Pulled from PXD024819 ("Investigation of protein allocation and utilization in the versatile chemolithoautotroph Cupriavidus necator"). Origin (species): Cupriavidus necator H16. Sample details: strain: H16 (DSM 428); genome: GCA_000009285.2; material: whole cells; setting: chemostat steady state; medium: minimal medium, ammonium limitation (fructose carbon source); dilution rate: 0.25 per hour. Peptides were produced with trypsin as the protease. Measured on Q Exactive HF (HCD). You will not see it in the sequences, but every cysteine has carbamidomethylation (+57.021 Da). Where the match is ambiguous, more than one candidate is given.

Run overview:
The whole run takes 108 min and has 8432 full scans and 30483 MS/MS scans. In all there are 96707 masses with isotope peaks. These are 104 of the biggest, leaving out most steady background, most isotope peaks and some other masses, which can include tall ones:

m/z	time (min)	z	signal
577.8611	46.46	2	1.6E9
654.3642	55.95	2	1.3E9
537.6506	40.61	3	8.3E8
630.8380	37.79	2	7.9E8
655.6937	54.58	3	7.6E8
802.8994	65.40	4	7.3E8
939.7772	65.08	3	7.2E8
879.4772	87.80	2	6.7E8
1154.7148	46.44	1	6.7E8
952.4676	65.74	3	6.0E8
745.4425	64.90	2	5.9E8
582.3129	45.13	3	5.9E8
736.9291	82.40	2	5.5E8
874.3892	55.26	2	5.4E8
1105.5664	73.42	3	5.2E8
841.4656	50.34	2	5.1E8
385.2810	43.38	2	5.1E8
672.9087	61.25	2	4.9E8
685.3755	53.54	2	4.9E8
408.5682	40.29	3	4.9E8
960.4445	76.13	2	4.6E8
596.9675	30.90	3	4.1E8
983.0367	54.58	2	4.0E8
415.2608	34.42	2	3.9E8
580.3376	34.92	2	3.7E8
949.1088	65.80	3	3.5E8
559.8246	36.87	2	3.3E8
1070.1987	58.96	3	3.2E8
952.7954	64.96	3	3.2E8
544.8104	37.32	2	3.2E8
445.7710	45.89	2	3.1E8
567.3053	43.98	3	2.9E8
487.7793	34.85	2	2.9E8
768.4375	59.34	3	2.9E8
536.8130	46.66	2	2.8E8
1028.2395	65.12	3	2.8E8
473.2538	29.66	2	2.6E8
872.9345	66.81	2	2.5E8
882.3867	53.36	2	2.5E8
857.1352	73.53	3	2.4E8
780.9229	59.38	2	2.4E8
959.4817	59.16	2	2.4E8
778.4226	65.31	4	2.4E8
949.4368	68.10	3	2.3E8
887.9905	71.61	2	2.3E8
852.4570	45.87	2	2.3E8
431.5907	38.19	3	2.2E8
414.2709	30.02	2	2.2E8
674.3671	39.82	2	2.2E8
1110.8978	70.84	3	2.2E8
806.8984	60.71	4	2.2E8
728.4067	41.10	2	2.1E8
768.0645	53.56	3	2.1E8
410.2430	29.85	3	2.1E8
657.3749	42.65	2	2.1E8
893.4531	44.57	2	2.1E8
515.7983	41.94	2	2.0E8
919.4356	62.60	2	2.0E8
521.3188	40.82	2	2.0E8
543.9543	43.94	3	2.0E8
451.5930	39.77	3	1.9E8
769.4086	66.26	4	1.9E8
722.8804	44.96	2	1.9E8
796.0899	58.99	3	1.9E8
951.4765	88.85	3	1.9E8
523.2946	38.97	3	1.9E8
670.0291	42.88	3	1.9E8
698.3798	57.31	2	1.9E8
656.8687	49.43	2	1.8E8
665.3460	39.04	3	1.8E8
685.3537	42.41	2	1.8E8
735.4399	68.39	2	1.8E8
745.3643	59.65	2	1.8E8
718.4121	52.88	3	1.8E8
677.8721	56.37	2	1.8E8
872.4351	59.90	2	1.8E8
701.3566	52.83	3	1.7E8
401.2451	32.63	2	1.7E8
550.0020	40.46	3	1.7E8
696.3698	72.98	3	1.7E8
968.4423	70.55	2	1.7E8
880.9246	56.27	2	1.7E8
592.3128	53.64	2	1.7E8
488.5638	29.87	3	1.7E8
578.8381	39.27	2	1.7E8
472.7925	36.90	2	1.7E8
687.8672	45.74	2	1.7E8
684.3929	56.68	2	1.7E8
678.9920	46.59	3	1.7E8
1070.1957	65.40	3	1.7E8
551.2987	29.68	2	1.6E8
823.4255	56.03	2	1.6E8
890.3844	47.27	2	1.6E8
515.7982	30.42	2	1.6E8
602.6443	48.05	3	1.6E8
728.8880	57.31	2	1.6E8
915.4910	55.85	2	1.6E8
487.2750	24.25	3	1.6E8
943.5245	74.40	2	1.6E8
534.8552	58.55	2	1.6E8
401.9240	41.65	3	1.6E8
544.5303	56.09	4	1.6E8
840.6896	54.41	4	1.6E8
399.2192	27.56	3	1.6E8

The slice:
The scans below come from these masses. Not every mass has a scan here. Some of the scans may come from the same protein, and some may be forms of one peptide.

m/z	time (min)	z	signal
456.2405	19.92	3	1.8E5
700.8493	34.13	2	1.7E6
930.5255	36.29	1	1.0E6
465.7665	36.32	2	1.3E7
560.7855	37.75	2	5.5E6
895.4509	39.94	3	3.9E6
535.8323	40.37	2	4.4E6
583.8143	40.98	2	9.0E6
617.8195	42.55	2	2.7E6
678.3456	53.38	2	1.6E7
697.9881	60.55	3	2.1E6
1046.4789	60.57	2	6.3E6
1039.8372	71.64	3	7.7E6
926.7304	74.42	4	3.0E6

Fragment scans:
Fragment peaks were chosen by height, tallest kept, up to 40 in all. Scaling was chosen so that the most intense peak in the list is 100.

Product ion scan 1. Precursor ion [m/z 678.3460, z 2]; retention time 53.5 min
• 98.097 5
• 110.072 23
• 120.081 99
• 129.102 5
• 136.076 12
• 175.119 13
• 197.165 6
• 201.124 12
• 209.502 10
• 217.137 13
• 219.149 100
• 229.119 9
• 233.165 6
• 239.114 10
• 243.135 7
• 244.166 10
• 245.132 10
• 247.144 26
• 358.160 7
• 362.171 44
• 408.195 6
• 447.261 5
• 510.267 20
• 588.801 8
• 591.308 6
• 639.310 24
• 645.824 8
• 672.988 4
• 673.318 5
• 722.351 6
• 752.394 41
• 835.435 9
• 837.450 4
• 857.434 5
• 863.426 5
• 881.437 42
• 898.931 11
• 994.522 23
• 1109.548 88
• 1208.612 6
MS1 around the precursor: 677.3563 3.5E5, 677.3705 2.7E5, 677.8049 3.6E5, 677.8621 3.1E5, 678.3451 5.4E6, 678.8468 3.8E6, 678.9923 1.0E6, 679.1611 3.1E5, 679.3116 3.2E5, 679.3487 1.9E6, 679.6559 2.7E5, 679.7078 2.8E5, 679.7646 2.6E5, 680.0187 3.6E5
Proposed peptide: FVDLELESFTR (very high, 99%)
From: CpaF family protein (cpaF2, Q0K4T6)
Ions assigned: 219.149 a(2)+ | 120.081 immonium F | 1109.548 y(9)+ | 362.171 b(3)+ | 881.437 y(7)+ | 752.394 y(6)+ | 247.144 b(2)+ | 639.310 y(5)+ | 994.522 y(8)+ | 510.267 y(4)+ | 175.119 y(1)+ | 201.124 int DL-CO | 229.119 int DL | 358.160 int DLE | 243.135 int LE | 1208.612 y(10)+ | 863.426 y(7)-H2O+
Further peaks fit a co-eluting peptide: MIYILMGVSGSGK/2 at m/z 678.36, with 245.132 b(2)+ | 408.195 b(3)+ | 591.308 y(7)+ | 722.351 y(8)+ | 835.435 y(9)+

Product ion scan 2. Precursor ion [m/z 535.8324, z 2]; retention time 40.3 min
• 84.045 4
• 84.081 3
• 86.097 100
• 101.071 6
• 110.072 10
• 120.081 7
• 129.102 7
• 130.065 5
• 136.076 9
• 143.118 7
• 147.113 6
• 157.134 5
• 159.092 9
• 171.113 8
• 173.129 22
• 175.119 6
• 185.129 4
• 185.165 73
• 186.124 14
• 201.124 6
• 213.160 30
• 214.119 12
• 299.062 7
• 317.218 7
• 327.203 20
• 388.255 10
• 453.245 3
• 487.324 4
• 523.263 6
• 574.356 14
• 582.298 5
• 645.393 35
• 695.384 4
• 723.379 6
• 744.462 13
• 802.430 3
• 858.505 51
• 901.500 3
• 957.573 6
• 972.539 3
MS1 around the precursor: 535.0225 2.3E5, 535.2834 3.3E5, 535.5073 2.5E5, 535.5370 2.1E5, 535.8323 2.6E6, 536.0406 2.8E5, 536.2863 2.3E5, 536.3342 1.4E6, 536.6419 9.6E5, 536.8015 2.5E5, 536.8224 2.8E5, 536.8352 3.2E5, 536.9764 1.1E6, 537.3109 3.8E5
Proposed peptide: IVNVASVAGLK (very high, 99%)
From: SDR family oxidoreductase (H16_A1325, Q0KC06)
Ions assigned: 86.097 immonium L/I | 185.165 a(2)+ | 858.505 y(9)+ | 645.393 y(7)+ | 213.160 b(2)+ | 327.203 b(3)+ | 186.124 int VN-CO | 574.356 y(6)+ | 744.462 y(8)+ | 214.119 int VN | 388.255 y(4)+ | 171.113 int VA | 143.118 int VA-CO | 317.218 y(3)+ | 129.102 y(1)-H2O+ | 147.113 y(1)+ | 957.573 y(10)+ | 487.324 y(5)+ | 84.081 immonium K-NH3

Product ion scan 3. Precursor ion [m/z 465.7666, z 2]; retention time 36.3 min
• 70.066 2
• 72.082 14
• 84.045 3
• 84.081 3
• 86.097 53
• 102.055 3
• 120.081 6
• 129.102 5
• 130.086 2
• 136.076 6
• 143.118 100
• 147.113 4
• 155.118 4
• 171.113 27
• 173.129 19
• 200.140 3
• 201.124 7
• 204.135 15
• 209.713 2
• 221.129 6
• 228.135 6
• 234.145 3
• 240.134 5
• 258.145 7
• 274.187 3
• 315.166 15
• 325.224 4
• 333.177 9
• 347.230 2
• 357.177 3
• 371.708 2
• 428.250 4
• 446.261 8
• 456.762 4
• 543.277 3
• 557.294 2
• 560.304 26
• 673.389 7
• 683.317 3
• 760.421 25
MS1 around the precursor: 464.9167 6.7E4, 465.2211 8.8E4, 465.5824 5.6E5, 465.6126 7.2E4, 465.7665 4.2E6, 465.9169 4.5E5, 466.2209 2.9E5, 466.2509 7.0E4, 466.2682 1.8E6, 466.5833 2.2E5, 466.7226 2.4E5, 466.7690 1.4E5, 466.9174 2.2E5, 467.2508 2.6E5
Proposed peptide: GLSINLEGK (very high, 99%)
From: SDR family oxidoreductase (H16_A1325, Q0KC06)
Ions assigned: 143.118 a(2)+ | 86.097 immonium L/I | 171.113 b(2)+ | 560.304 y(5)+ | 760.421 y(7)+ | 173.129 int LS-CO | 204.135 y(2)+ | 315.166 y(3)-H2O+ | 333.177 y(3)+ | 446.261 y(4)+ | 673.389 y(6)+ | 258.145 b(3)+ | 201.124 int LS | 228.135 int IN | 129.102 y(1)-H2O+ | 240.134 b(3)-H2O+ | 428.250 y(4)-H2O+ | 147.113 y(1)+ | 456.762 prec-H2O++ | 84.045 immonium E-H2O | 84.081 immonium K-NH3 | 357.177 int NLE | 102.055 immonium E | 543.277 y(5)-NH3+ | 200.140 int IN-CO | 130.086 y(1)-NH3+ | 371.708 y(7)-H2O++

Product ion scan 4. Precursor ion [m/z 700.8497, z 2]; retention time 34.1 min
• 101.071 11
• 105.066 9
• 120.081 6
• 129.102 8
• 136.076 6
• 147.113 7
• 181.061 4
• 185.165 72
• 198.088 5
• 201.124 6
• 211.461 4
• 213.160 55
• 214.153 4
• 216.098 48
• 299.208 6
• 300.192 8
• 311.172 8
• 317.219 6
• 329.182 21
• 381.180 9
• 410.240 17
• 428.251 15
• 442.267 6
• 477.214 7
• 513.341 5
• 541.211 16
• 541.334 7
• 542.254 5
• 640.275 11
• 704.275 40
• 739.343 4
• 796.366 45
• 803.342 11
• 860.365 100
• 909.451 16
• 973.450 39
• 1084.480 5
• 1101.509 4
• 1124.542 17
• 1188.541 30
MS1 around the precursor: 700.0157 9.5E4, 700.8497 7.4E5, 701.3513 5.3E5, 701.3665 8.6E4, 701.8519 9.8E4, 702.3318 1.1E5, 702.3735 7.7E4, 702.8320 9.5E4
Proposed peptide: VLSQIGVYCM[+15.9949]SK (very high, 99%)
From: SDR family oxidoreductase (H16_A1325, Q0KC06)
Ions assigned: 860.365 y(7)+ | 185.165 a(2)+ | 213.160 b(2)+ | 216.098 int SQ | 796.366 y(7)-CH4SO+ | 704.275 y(5)+ | 973.450 y(8)+ | 1188.541 y(10)+ | 329.182 int LSQ | 410.240 b(4)-H2O+ | 1124.542 y(10)-CH4SO+ | 909.451 y(8)-CH4SO+ | 541.211 y(4)+ | 428.251 b(4)+ | 640.275 y(5)-CH4SO+ | 803.342 y(6)+ | 101.071 immonium Q | 381.180 y(3)+ | 300.192 b(3)+ | 129.102 y(1)-H2O+ | 311.172 int LSQ-H2O | 477.214 y(4)-CH4SO+ | 147.113 y(1)+ | 541.334 b(5)+ | 136.076 immonium Y | 442.267 int LSQI | 201.124 int LS | 542.254 y(9)-H2O++ | 513.341 a(5)+ | 198.088 int SQ-H2O | 1084.480 y(9)-NH3+ | 1101.509 y(9)+ | 739.343 y(6)-CH4SO+

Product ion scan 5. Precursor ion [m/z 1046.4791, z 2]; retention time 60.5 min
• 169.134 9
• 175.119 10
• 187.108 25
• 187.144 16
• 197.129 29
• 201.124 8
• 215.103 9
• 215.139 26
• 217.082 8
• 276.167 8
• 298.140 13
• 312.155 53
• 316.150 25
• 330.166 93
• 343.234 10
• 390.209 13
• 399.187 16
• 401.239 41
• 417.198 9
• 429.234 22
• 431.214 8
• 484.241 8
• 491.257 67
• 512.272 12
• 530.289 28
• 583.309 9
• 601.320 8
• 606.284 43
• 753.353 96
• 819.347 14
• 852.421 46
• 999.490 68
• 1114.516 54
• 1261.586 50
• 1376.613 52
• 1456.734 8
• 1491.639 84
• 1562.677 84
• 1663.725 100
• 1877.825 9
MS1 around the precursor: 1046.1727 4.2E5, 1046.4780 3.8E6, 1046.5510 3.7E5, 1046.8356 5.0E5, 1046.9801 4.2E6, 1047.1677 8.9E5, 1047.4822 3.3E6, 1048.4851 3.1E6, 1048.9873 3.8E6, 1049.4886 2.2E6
Proposed peptide: LTDVTADDFDFVFDTNTR (very high, 99%)
From: SDR family oxidoreductase (H16_A1325, Q0KC06)
Ions assigned: 1663.725 y(14)+ | 753.353 y(6)+ | 330.166 b(3)+ | 1491.639 y(12)+ | 1562.677 y(13)+ | 999.490 y(8)+ | 491.257 y(4)+ | 1114.516 y(9)+ | 312.155 b(3)-H2O+ | 1376.613 y(11)+ | 1261.586 y(10)+ | 852.421 y(7)+ | 606.284 y(5)+ | 401.239 a(4)+ | 197.129 b(2)-H2O+ | 215.139 b(2)+ | 187.108 int DV-CO | 316.150 int TDV | 429.234 b(4)+ | 187.144 a(2)+ | 390.209 y(3)+ | 298.140 int TDV-H2O | 512.272 b(5)-H2O+ | 175.119 y(1)+ | 583.309 b(6)-H2O+ | 215.103 int DV | 417.198 int TDVT | 1877.825 y(16)+ | 217.082 int TD | 276.167 y(2)+ | 201.124 int VT | 601.320 b(6)+

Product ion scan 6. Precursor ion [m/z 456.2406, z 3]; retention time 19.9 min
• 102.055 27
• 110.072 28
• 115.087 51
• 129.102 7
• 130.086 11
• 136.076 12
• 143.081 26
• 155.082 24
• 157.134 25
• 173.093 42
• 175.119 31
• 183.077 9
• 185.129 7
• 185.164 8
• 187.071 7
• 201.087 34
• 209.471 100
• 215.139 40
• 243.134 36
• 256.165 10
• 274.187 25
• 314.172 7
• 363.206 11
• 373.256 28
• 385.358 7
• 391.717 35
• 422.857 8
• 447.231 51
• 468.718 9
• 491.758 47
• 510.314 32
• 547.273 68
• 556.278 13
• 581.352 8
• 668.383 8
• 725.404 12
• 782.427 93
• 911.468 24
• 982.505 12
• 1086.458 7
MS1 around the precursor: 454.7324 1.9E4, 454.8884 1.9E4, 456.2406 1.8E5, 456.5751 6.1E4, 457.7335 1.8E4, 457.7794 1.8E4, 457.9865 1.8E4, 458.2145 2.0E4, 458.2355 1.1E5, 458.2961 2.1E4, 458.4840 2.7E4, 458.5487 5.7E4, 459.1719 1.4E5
Proposed peptide: AAIEAEGGSAHVVR (very high, 99%)
From: SDR family oxidoreductase (H16_A1325, Q0KC06)
Ions assigned: 782.427 y(8)+ | 447.231 y(9)-H2O++ | 115.087 a(2)+ | 491.758 y(10)++ | 173.093 int EA-CO | 215.139 int IE-CO | 243.134 int IE | 391.717 y(8)++ | 201.087 int EA | 510.314 y(4)+ | 175.119 y(1)+ | 110.072 immonium H | 373.256 y(3)+ | 102.055 immonium E | 143.081 b(2)+ | 274.187 y(2)+ | 157.134 int AI-CO | 911.468 y(9)+ | 556.278 y(11)++ | 982.505 y(10)+ | 725.404 y(7)+ | 363.206 y(7)++ | 256.165 b(3)+ | 183.077 int EA-H2O | 668.383 y(6)+ | 581.352 y(5)+ | 314.172 int AIE | 187.071 int EG | 185.129 int AI

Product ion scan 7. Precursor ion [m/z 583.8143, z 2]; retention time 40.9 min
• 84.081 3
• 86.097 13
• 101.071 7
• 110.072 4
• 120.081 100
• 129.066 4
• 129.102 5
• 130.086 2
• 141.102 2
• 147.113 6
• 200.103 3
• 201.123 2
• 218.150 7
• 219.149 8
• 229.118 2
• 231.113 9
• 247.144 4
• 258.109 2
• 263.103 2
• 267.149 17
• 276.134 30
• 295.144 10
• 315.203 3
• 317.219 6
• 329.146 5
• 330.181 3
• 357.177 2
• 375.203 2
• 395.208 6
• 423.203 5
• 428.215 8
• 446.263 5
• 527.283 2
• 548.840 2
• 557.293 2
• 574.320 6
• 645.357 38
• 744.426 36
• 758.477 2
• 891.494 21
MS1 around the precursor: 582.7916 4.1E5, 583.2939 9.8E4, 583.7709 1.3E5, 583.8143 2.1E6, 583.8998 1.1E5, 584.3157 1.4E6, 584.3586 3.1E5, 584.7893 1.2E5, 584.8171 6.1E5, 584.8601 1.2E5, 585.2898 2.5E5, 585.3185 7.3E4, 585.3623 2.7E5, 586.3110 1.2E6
Proposed peptide: GAFFVAQEVAK (very high, 99%)
From: SDR family oxidoreductase (H16_A1325, Q0KC06)
Ions assigned: 120.081 immonium F | 645.357 y(6)+ | 744.426 y(7)+ | 276.134 b(3)+ | 891.494 y(8)+ | 267.149 int FF-CO | 295.144 int FF | 219.149 int FV-CO | 428.215 int VAQE | 101.071 a(2)+ | 218.150 y(2)+ | 574.320 y(5)+ | 395.208 a(4)+ | 147.113 y(1)+ | 317.219 y(3)+ | 423.203 b(4)+ | 446.263 y(4)+ | 329.146 int AQE | 129.102 y(1)-H2O+ | 247.144 int FV | 129.066 b(2)+ | 200.103 int AQ | 84.081 immonium K-NH3 | 130.086 y(1)-NH3+ | 557.293 y(5)-NH3+ | 229.118 int EV | 357.177 int QEV | 258.109 int QE | 201.123 y(2)-NH3+

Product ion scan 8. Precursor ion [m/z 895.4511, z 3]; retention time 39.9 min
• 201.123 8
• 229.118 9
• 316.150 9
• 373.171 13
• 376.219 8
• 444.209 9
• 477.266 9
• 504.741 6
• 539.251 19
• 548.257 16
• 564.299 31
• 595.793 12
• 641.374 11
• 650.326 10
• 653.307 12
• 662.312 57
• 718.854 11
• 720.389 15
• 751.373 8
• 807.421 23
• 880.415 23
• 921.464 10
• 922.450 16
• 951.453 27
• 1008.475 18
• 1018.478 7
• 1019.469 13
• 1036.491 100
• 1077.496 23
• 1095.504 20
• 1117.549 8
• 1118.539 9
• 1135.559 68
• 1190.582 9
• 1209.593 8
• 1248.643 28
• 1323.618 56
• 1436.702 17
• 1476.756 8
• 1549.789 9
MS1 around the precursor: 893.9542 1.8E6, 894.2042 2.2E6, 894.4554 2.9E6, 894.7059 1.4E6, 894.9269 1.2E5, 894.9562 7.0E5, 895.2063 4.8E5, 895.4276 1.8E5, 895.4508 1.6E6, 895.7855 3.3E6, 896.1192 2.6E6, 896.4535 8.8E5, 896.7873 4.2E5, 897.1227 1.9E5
Proposed peptide: AAVAHAETEAGSIDILVNN[+0.9840]SGVSTTQK (moderate, 70%); AAVAHAETEAGSIDILVN[+0.9840]NSGVSTTQK (very low, 25%)
From: SDR family oxidoreductase (H16_A1325, Q0KC06)
Ions assigned, taking the likeliest candidate: 1036.491 y(10)+ | 1135.559 y(11)+ | 662.312 b(14)++ | 1323.618 b(14)+ | 564.299 y(5)+ | 1248.643 y(12)+ | 951.453 b(10)+ | 880.415 b(9)+ | 1077.496 b(12)-H2O+ | 807.421 y(8)+ | 1095.504 b(12)+ | 539.251 b(12)-H2O++ | 1008.475 b(11)+ | 1436.702 b(15)+ | 922.450 y(9)+ | 548.257 b(12)++ | 720.389 y(7)+ | 373.171 int GSID | 1019.469 y(10)-NH3+ | 653.307 b(14)-H2O++ | 595.793 b(13)-H2O++ | 718.854 b(15)++ | 650.326 b(7)+ | 1190.582 b(13)-H2O+ | 316.150 int SID | 1549.789 b(16)+ | 229.118 int ID | 1118.539 y(11)-NH3+ | 477.266 y(4)+ | 376.219 y(3)+ | 201.123 int SI | 751.373 b(8)+ | 1117.549 y(11)-H2O+ | 1476.756 y(14)+ | 1018.478 y(10)-H2O+ | 504.741 b(11)++

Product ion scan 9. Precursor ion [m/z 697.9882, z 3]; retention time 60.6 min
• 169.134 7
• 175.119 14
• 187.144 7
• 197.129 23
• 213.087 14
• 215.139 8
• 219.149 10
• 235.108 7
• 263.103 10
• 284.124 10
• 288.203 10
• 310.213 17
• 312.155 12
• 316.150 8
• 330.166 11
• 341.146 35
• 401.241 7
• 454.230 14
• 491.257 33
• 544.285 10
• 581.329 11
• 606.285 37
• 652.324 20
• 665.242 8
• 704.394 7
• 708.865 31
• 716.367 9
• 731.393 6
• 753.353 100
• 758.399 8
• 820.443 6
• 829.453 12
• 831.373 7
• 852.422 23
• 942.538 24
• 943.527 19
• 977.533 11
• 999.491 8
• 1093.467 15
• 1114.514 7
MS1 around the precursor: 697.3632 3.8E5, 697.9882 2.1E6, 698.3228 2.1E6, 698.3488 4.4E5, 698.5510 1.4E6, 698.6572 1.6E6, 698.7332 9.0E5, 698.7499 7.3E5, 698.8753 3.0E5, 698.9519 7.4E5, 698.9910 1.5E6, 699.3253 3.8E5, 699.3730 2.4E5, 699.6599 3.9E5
Same neutral mass as scan 5, in a different charge state and at about the same time. The peaks in common include scan 5's b(3)+, y(1)+, y(4)+, y(5)+, y(6)+, y(7)+, y(8)+ and y(9)+.
Proposed peptide: LTDVTADDFDFVFDTNTR (very high, 99%)
From: SDR family oxidoreductase (H16_A1325, Q0KC06)
Ions assigned: 753.353 y(6)+ | 606.285 y(5)+ | 491.257 y(4)+ | 852.422 y(7)+ | 197.129 b(2)-H2O+ | 1093.467 b(10)+ | 175.119 y(1)+ | 312.155 b(3)-H2O+ | 330.166 b(3)+ | 263.103 int DF | 999.491 y(8)+ | 316.150 int TDV | 215.139 b(2)+ | 1114.514 y(9)+ | 831.373 b(8)+ | 187.144 a(2)+ | 235.108 int DF-CO

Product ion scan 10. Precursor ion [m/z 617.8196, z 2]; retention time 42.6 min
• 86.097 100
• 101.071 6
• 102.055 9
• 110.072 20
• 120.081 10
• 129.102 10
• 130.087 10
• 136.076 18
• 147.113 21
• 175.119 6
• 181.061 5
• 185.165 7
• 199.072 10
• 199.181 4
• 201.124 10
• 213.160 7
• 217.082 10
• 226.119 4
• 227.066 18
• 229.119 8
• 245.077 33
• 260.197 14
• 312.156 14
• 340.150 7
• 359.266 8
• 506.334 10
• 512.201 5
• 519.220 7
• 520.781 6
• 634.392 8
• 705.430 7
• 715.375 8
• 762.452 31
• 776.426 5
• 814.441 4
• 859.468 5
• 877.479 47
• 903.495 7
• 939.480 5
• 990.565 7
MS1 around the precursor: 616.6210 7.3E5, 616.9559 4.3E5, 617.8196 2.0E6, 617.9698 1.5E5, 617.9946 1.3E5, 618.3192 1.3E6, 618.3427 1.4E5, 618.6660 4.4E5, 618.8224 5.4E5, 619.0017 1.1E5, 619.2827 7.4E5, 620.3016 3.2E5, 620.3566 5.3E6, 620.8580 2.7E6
Proposed peptide: EDIN[+0.9840]GAQFVIK (very high, 99%)
From: Putative iron-sulfur cluster insertion protein ErpA (erpA, Q0KED6)
Ions assigned: 86.097 immonium L/I | 877.479 y(8)+ | 245.077 b(2)+ | 762.452 y(7)+ | 147.113 y(1)+ | 227.066 b(2)-H2O+ | 260.197 y(2)+ | 129.102 y(1)-H2O+ | 201.124 int DI-CO | 120.081 immonium F | 130.087 y(1)-NH3+ | 506.334 y(4)+ | 217.082 a(2)+ | 102.055 a(1)+ | 634.392 y(5)+ | 359.266 y(3)+ | 229.119 int DI | 990.565 y(9)+ | 185.165 int VI-CO | 213.160 int VI | 705.430 y(6)+ | 340.150 b(3)-H2O+ | 101.071 immonium Q | 512.201 b(5)-H2O+

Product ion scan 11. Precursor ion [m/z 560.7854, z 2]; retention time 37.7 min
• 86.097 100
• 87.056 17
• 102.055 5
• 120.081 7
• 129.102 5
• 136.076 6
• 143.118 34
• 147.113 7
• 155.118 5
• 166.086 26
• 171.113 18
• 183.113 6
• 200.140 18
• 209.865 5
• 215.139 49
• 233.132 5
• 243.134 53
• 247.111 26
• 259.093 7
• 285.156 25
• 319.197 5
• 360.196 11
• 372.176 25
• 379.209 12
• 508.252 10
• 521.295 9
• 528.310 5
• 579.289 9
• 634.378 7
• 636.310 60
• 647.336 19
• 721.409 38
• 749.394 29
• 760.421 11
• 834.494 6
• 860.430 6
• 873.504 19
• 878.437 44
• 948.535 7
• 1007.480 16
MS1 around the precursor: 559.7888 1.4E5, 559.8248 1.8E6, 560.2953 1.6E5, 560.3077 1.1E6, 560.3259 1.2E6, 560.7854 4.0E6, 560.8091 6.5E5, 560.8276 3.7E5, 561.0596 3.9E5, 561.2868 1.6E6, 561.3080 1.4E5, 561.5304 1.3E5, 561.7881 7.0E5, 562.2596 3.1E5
Proposed peptide: IEELGAEFGR (very high, 99%)
From: CpaF family protein (cpaF2, Q0K4T6)
Ions assigned: 86.097 immonium L/I | 636.310 y(6)+ | 243.134 b(2)+ | 215.139 a(2)+ | 878.437 y(8)+ | 749.394 y(7)+ | 372.176 b(3)+ | 1007.480 y(9)+ | 379.209 y(3)+ | 508.252 y(4)+ | 579.289 y(5)+ | 120.081 immonium F | 259.093 int EE | 860.430 y(8)-H2O+ | 102.055 immonium E
Further peaks fit a co-eluting peptide: GLNISITTTAK/2 at m/z 559.82, with 147.113 y(1)+ | 171.113 b(2)+ | 285.156 b(3)+ | 319.197 y(3)+ | 521.295 y(5)+ | 634.378 y(6)+ | 721.409 y(7)+ | 834.494 y(8)+ | 948.535 y(9)+

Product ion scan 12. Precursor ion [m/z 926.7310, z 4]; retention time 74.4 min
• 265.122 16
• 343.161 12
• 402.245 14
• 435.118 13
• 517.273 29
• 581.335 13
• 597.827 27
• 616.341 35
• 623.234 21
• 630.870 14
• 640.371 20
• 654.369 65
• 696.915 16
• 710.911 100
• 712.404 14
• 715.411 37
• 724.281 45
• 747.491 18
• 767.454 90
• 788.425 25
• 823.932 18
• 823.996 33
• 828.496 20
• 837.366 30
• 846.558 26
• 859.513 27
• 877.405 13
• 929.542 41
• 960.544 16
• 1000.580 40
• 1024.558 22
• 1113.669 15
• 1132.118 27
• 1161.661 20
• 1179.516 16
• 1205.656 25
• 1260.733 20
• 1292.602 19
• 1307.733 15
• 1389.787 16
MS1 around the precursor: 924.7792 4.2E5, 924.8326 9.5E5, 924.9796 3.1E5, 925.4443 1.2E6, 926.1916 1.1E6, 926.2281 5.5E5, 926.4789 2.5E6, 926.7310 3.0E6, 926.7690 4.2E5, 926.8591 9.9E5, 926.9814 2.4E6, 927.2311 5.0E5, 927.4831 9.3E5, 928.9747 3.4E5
Proposed peptide: RLGKPEDLDGLLLLLASDQSQFIN[+0.9840]GAVITADDGM[+15.9949]V via the M+2 peak (high, 90%)
From: SDR family oxidoreductase (H16_A1325, Q0KC06)
Ions assigned: 710.911 b(13)++ | 767.454 b(14)++ | 654.369 b(12)++ | 724.281 y(7)+ | 823.996 b(15)++ | 837.366 y(8)+ | 597.827 b(11)++ | 859.513 b(16)++ | 1132.118 b(21)++ | 1205.656 b(22)++ | 623.234 y(6)+ | 1292.602 y(13)+ | 1179.516 y(12)+ | 265.122 y(2)+ | 960.544 b(18)++ | 1307.733 b(12)+ | 435.118 int DDGM[+15.9949] | 343.161 int N[+0.9840]GAV

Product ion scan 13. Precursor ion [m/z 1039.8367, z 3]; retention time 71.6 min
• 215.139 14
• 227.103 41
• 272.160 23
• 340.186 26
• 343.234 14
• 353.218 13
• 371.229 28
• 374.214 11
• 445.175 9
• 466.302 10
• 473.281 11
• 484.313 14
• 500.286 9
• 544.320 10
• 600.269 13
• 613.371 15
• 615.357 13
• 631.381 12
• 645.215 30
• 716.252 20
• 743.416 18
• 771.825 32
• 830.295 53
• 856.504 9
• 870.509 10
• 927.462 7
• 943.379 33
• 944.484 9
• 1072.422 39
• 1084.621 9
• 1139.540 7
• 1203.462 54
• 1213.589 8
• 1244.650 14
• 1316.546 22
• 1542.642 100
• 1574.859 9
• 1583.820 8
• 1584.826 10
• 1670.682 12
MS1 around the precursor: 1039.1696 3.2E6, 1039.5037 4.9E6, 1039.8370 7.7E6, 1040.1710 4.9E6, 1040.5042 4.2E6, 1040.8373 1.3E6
Proposed peptide: DPMTPADLQGLGTM[+15.9949]SPEICDLLQAAVQAR via the M+3 peak (high, 90%)
From: CpaF family protein (cpaF2, Q0K4T6)
Ions assigned: 743.416 y(7)+ | 1244.650 y(11)+ | 615.357 y(6)+ | 374.214 y(3)+ | 473.281 y(4)+ | 544.320 y(5)+ | 1584.826 y(14)+ isotope | 445.175 b(4)+ | 856.504 y(8)+ | 1583.820 y(14)+ | 1139.540 b(11)+

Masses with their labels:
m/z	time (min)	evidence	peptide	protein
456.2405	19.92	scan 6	AAIEAEGGSAHVVR	SDR family oxidoreductase (Q0KC06)
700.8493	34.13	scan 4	VLSQIGVYCM[+15.9949]SK	SDR family oxidoreductase (Q0KC06)
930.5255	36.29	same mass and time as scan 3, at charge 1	GLSINLEGK	SDR family oxidoreductase (Q0KC06)
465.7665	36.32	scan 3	GLSINLEGK	SDR family oxidoreductase (Q0KC06)
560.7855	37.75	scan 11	IEELGAEFGR	cpaF2
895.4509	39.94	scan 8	AAVAHAETEAGSIDILVNN[+0.9840]SGVSTTQK (site uncertain)	SDR family oxidoreductase (Q0KC06)
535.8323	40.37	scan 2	IVNVASVAGLK	SDR family oxidoreductase (Q0KC06)
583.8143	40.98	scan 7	GAFFVAQEVAK	SDR family oxidoreductase (Q0KC06)
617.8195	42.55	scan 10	EDIN[+0.9840]GAQFVIK	erpA
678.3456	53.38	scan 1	FVDLELESFTR	cpaF2
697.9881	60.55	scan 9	LTDVTADDFDFVFDTNTR	SDR family oxidoreductase (Q0KC06)
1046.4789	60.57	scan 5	LTDVTADDFDFVFDTNTR	SDR family oxidoreductase (Q0KC06)
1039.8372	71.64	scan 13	DPMTPADLQGLGTM[+15.9949]SPEICDLLQAAVQAR via the M+3 peak	cpaF2
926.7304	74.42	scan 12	RLGKPEDLDGLLLLLASDQSQFIN[+0.9840]GAVITADDGM[+15.9949]V via the M+2 peak	SDR family oxidoreductase (Q0KC06)

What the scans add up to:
- Scans 1, 11 and 13: 3 peptides of CpaF family protein (cpaF2, Q0K4T6). These scans cover residues 36-45, 54-64 and 187-215 of its 438 residues.
- Scans 2, 3, 4, 5, 6, 7, 8, 9 and 12: 8 peptides of SDR family oxidoreductase (H16_A1325, Q0KC06). These scans cover residues 2-10, 51-64, 75-130, 151-173 and 227-261 of its 261 residues.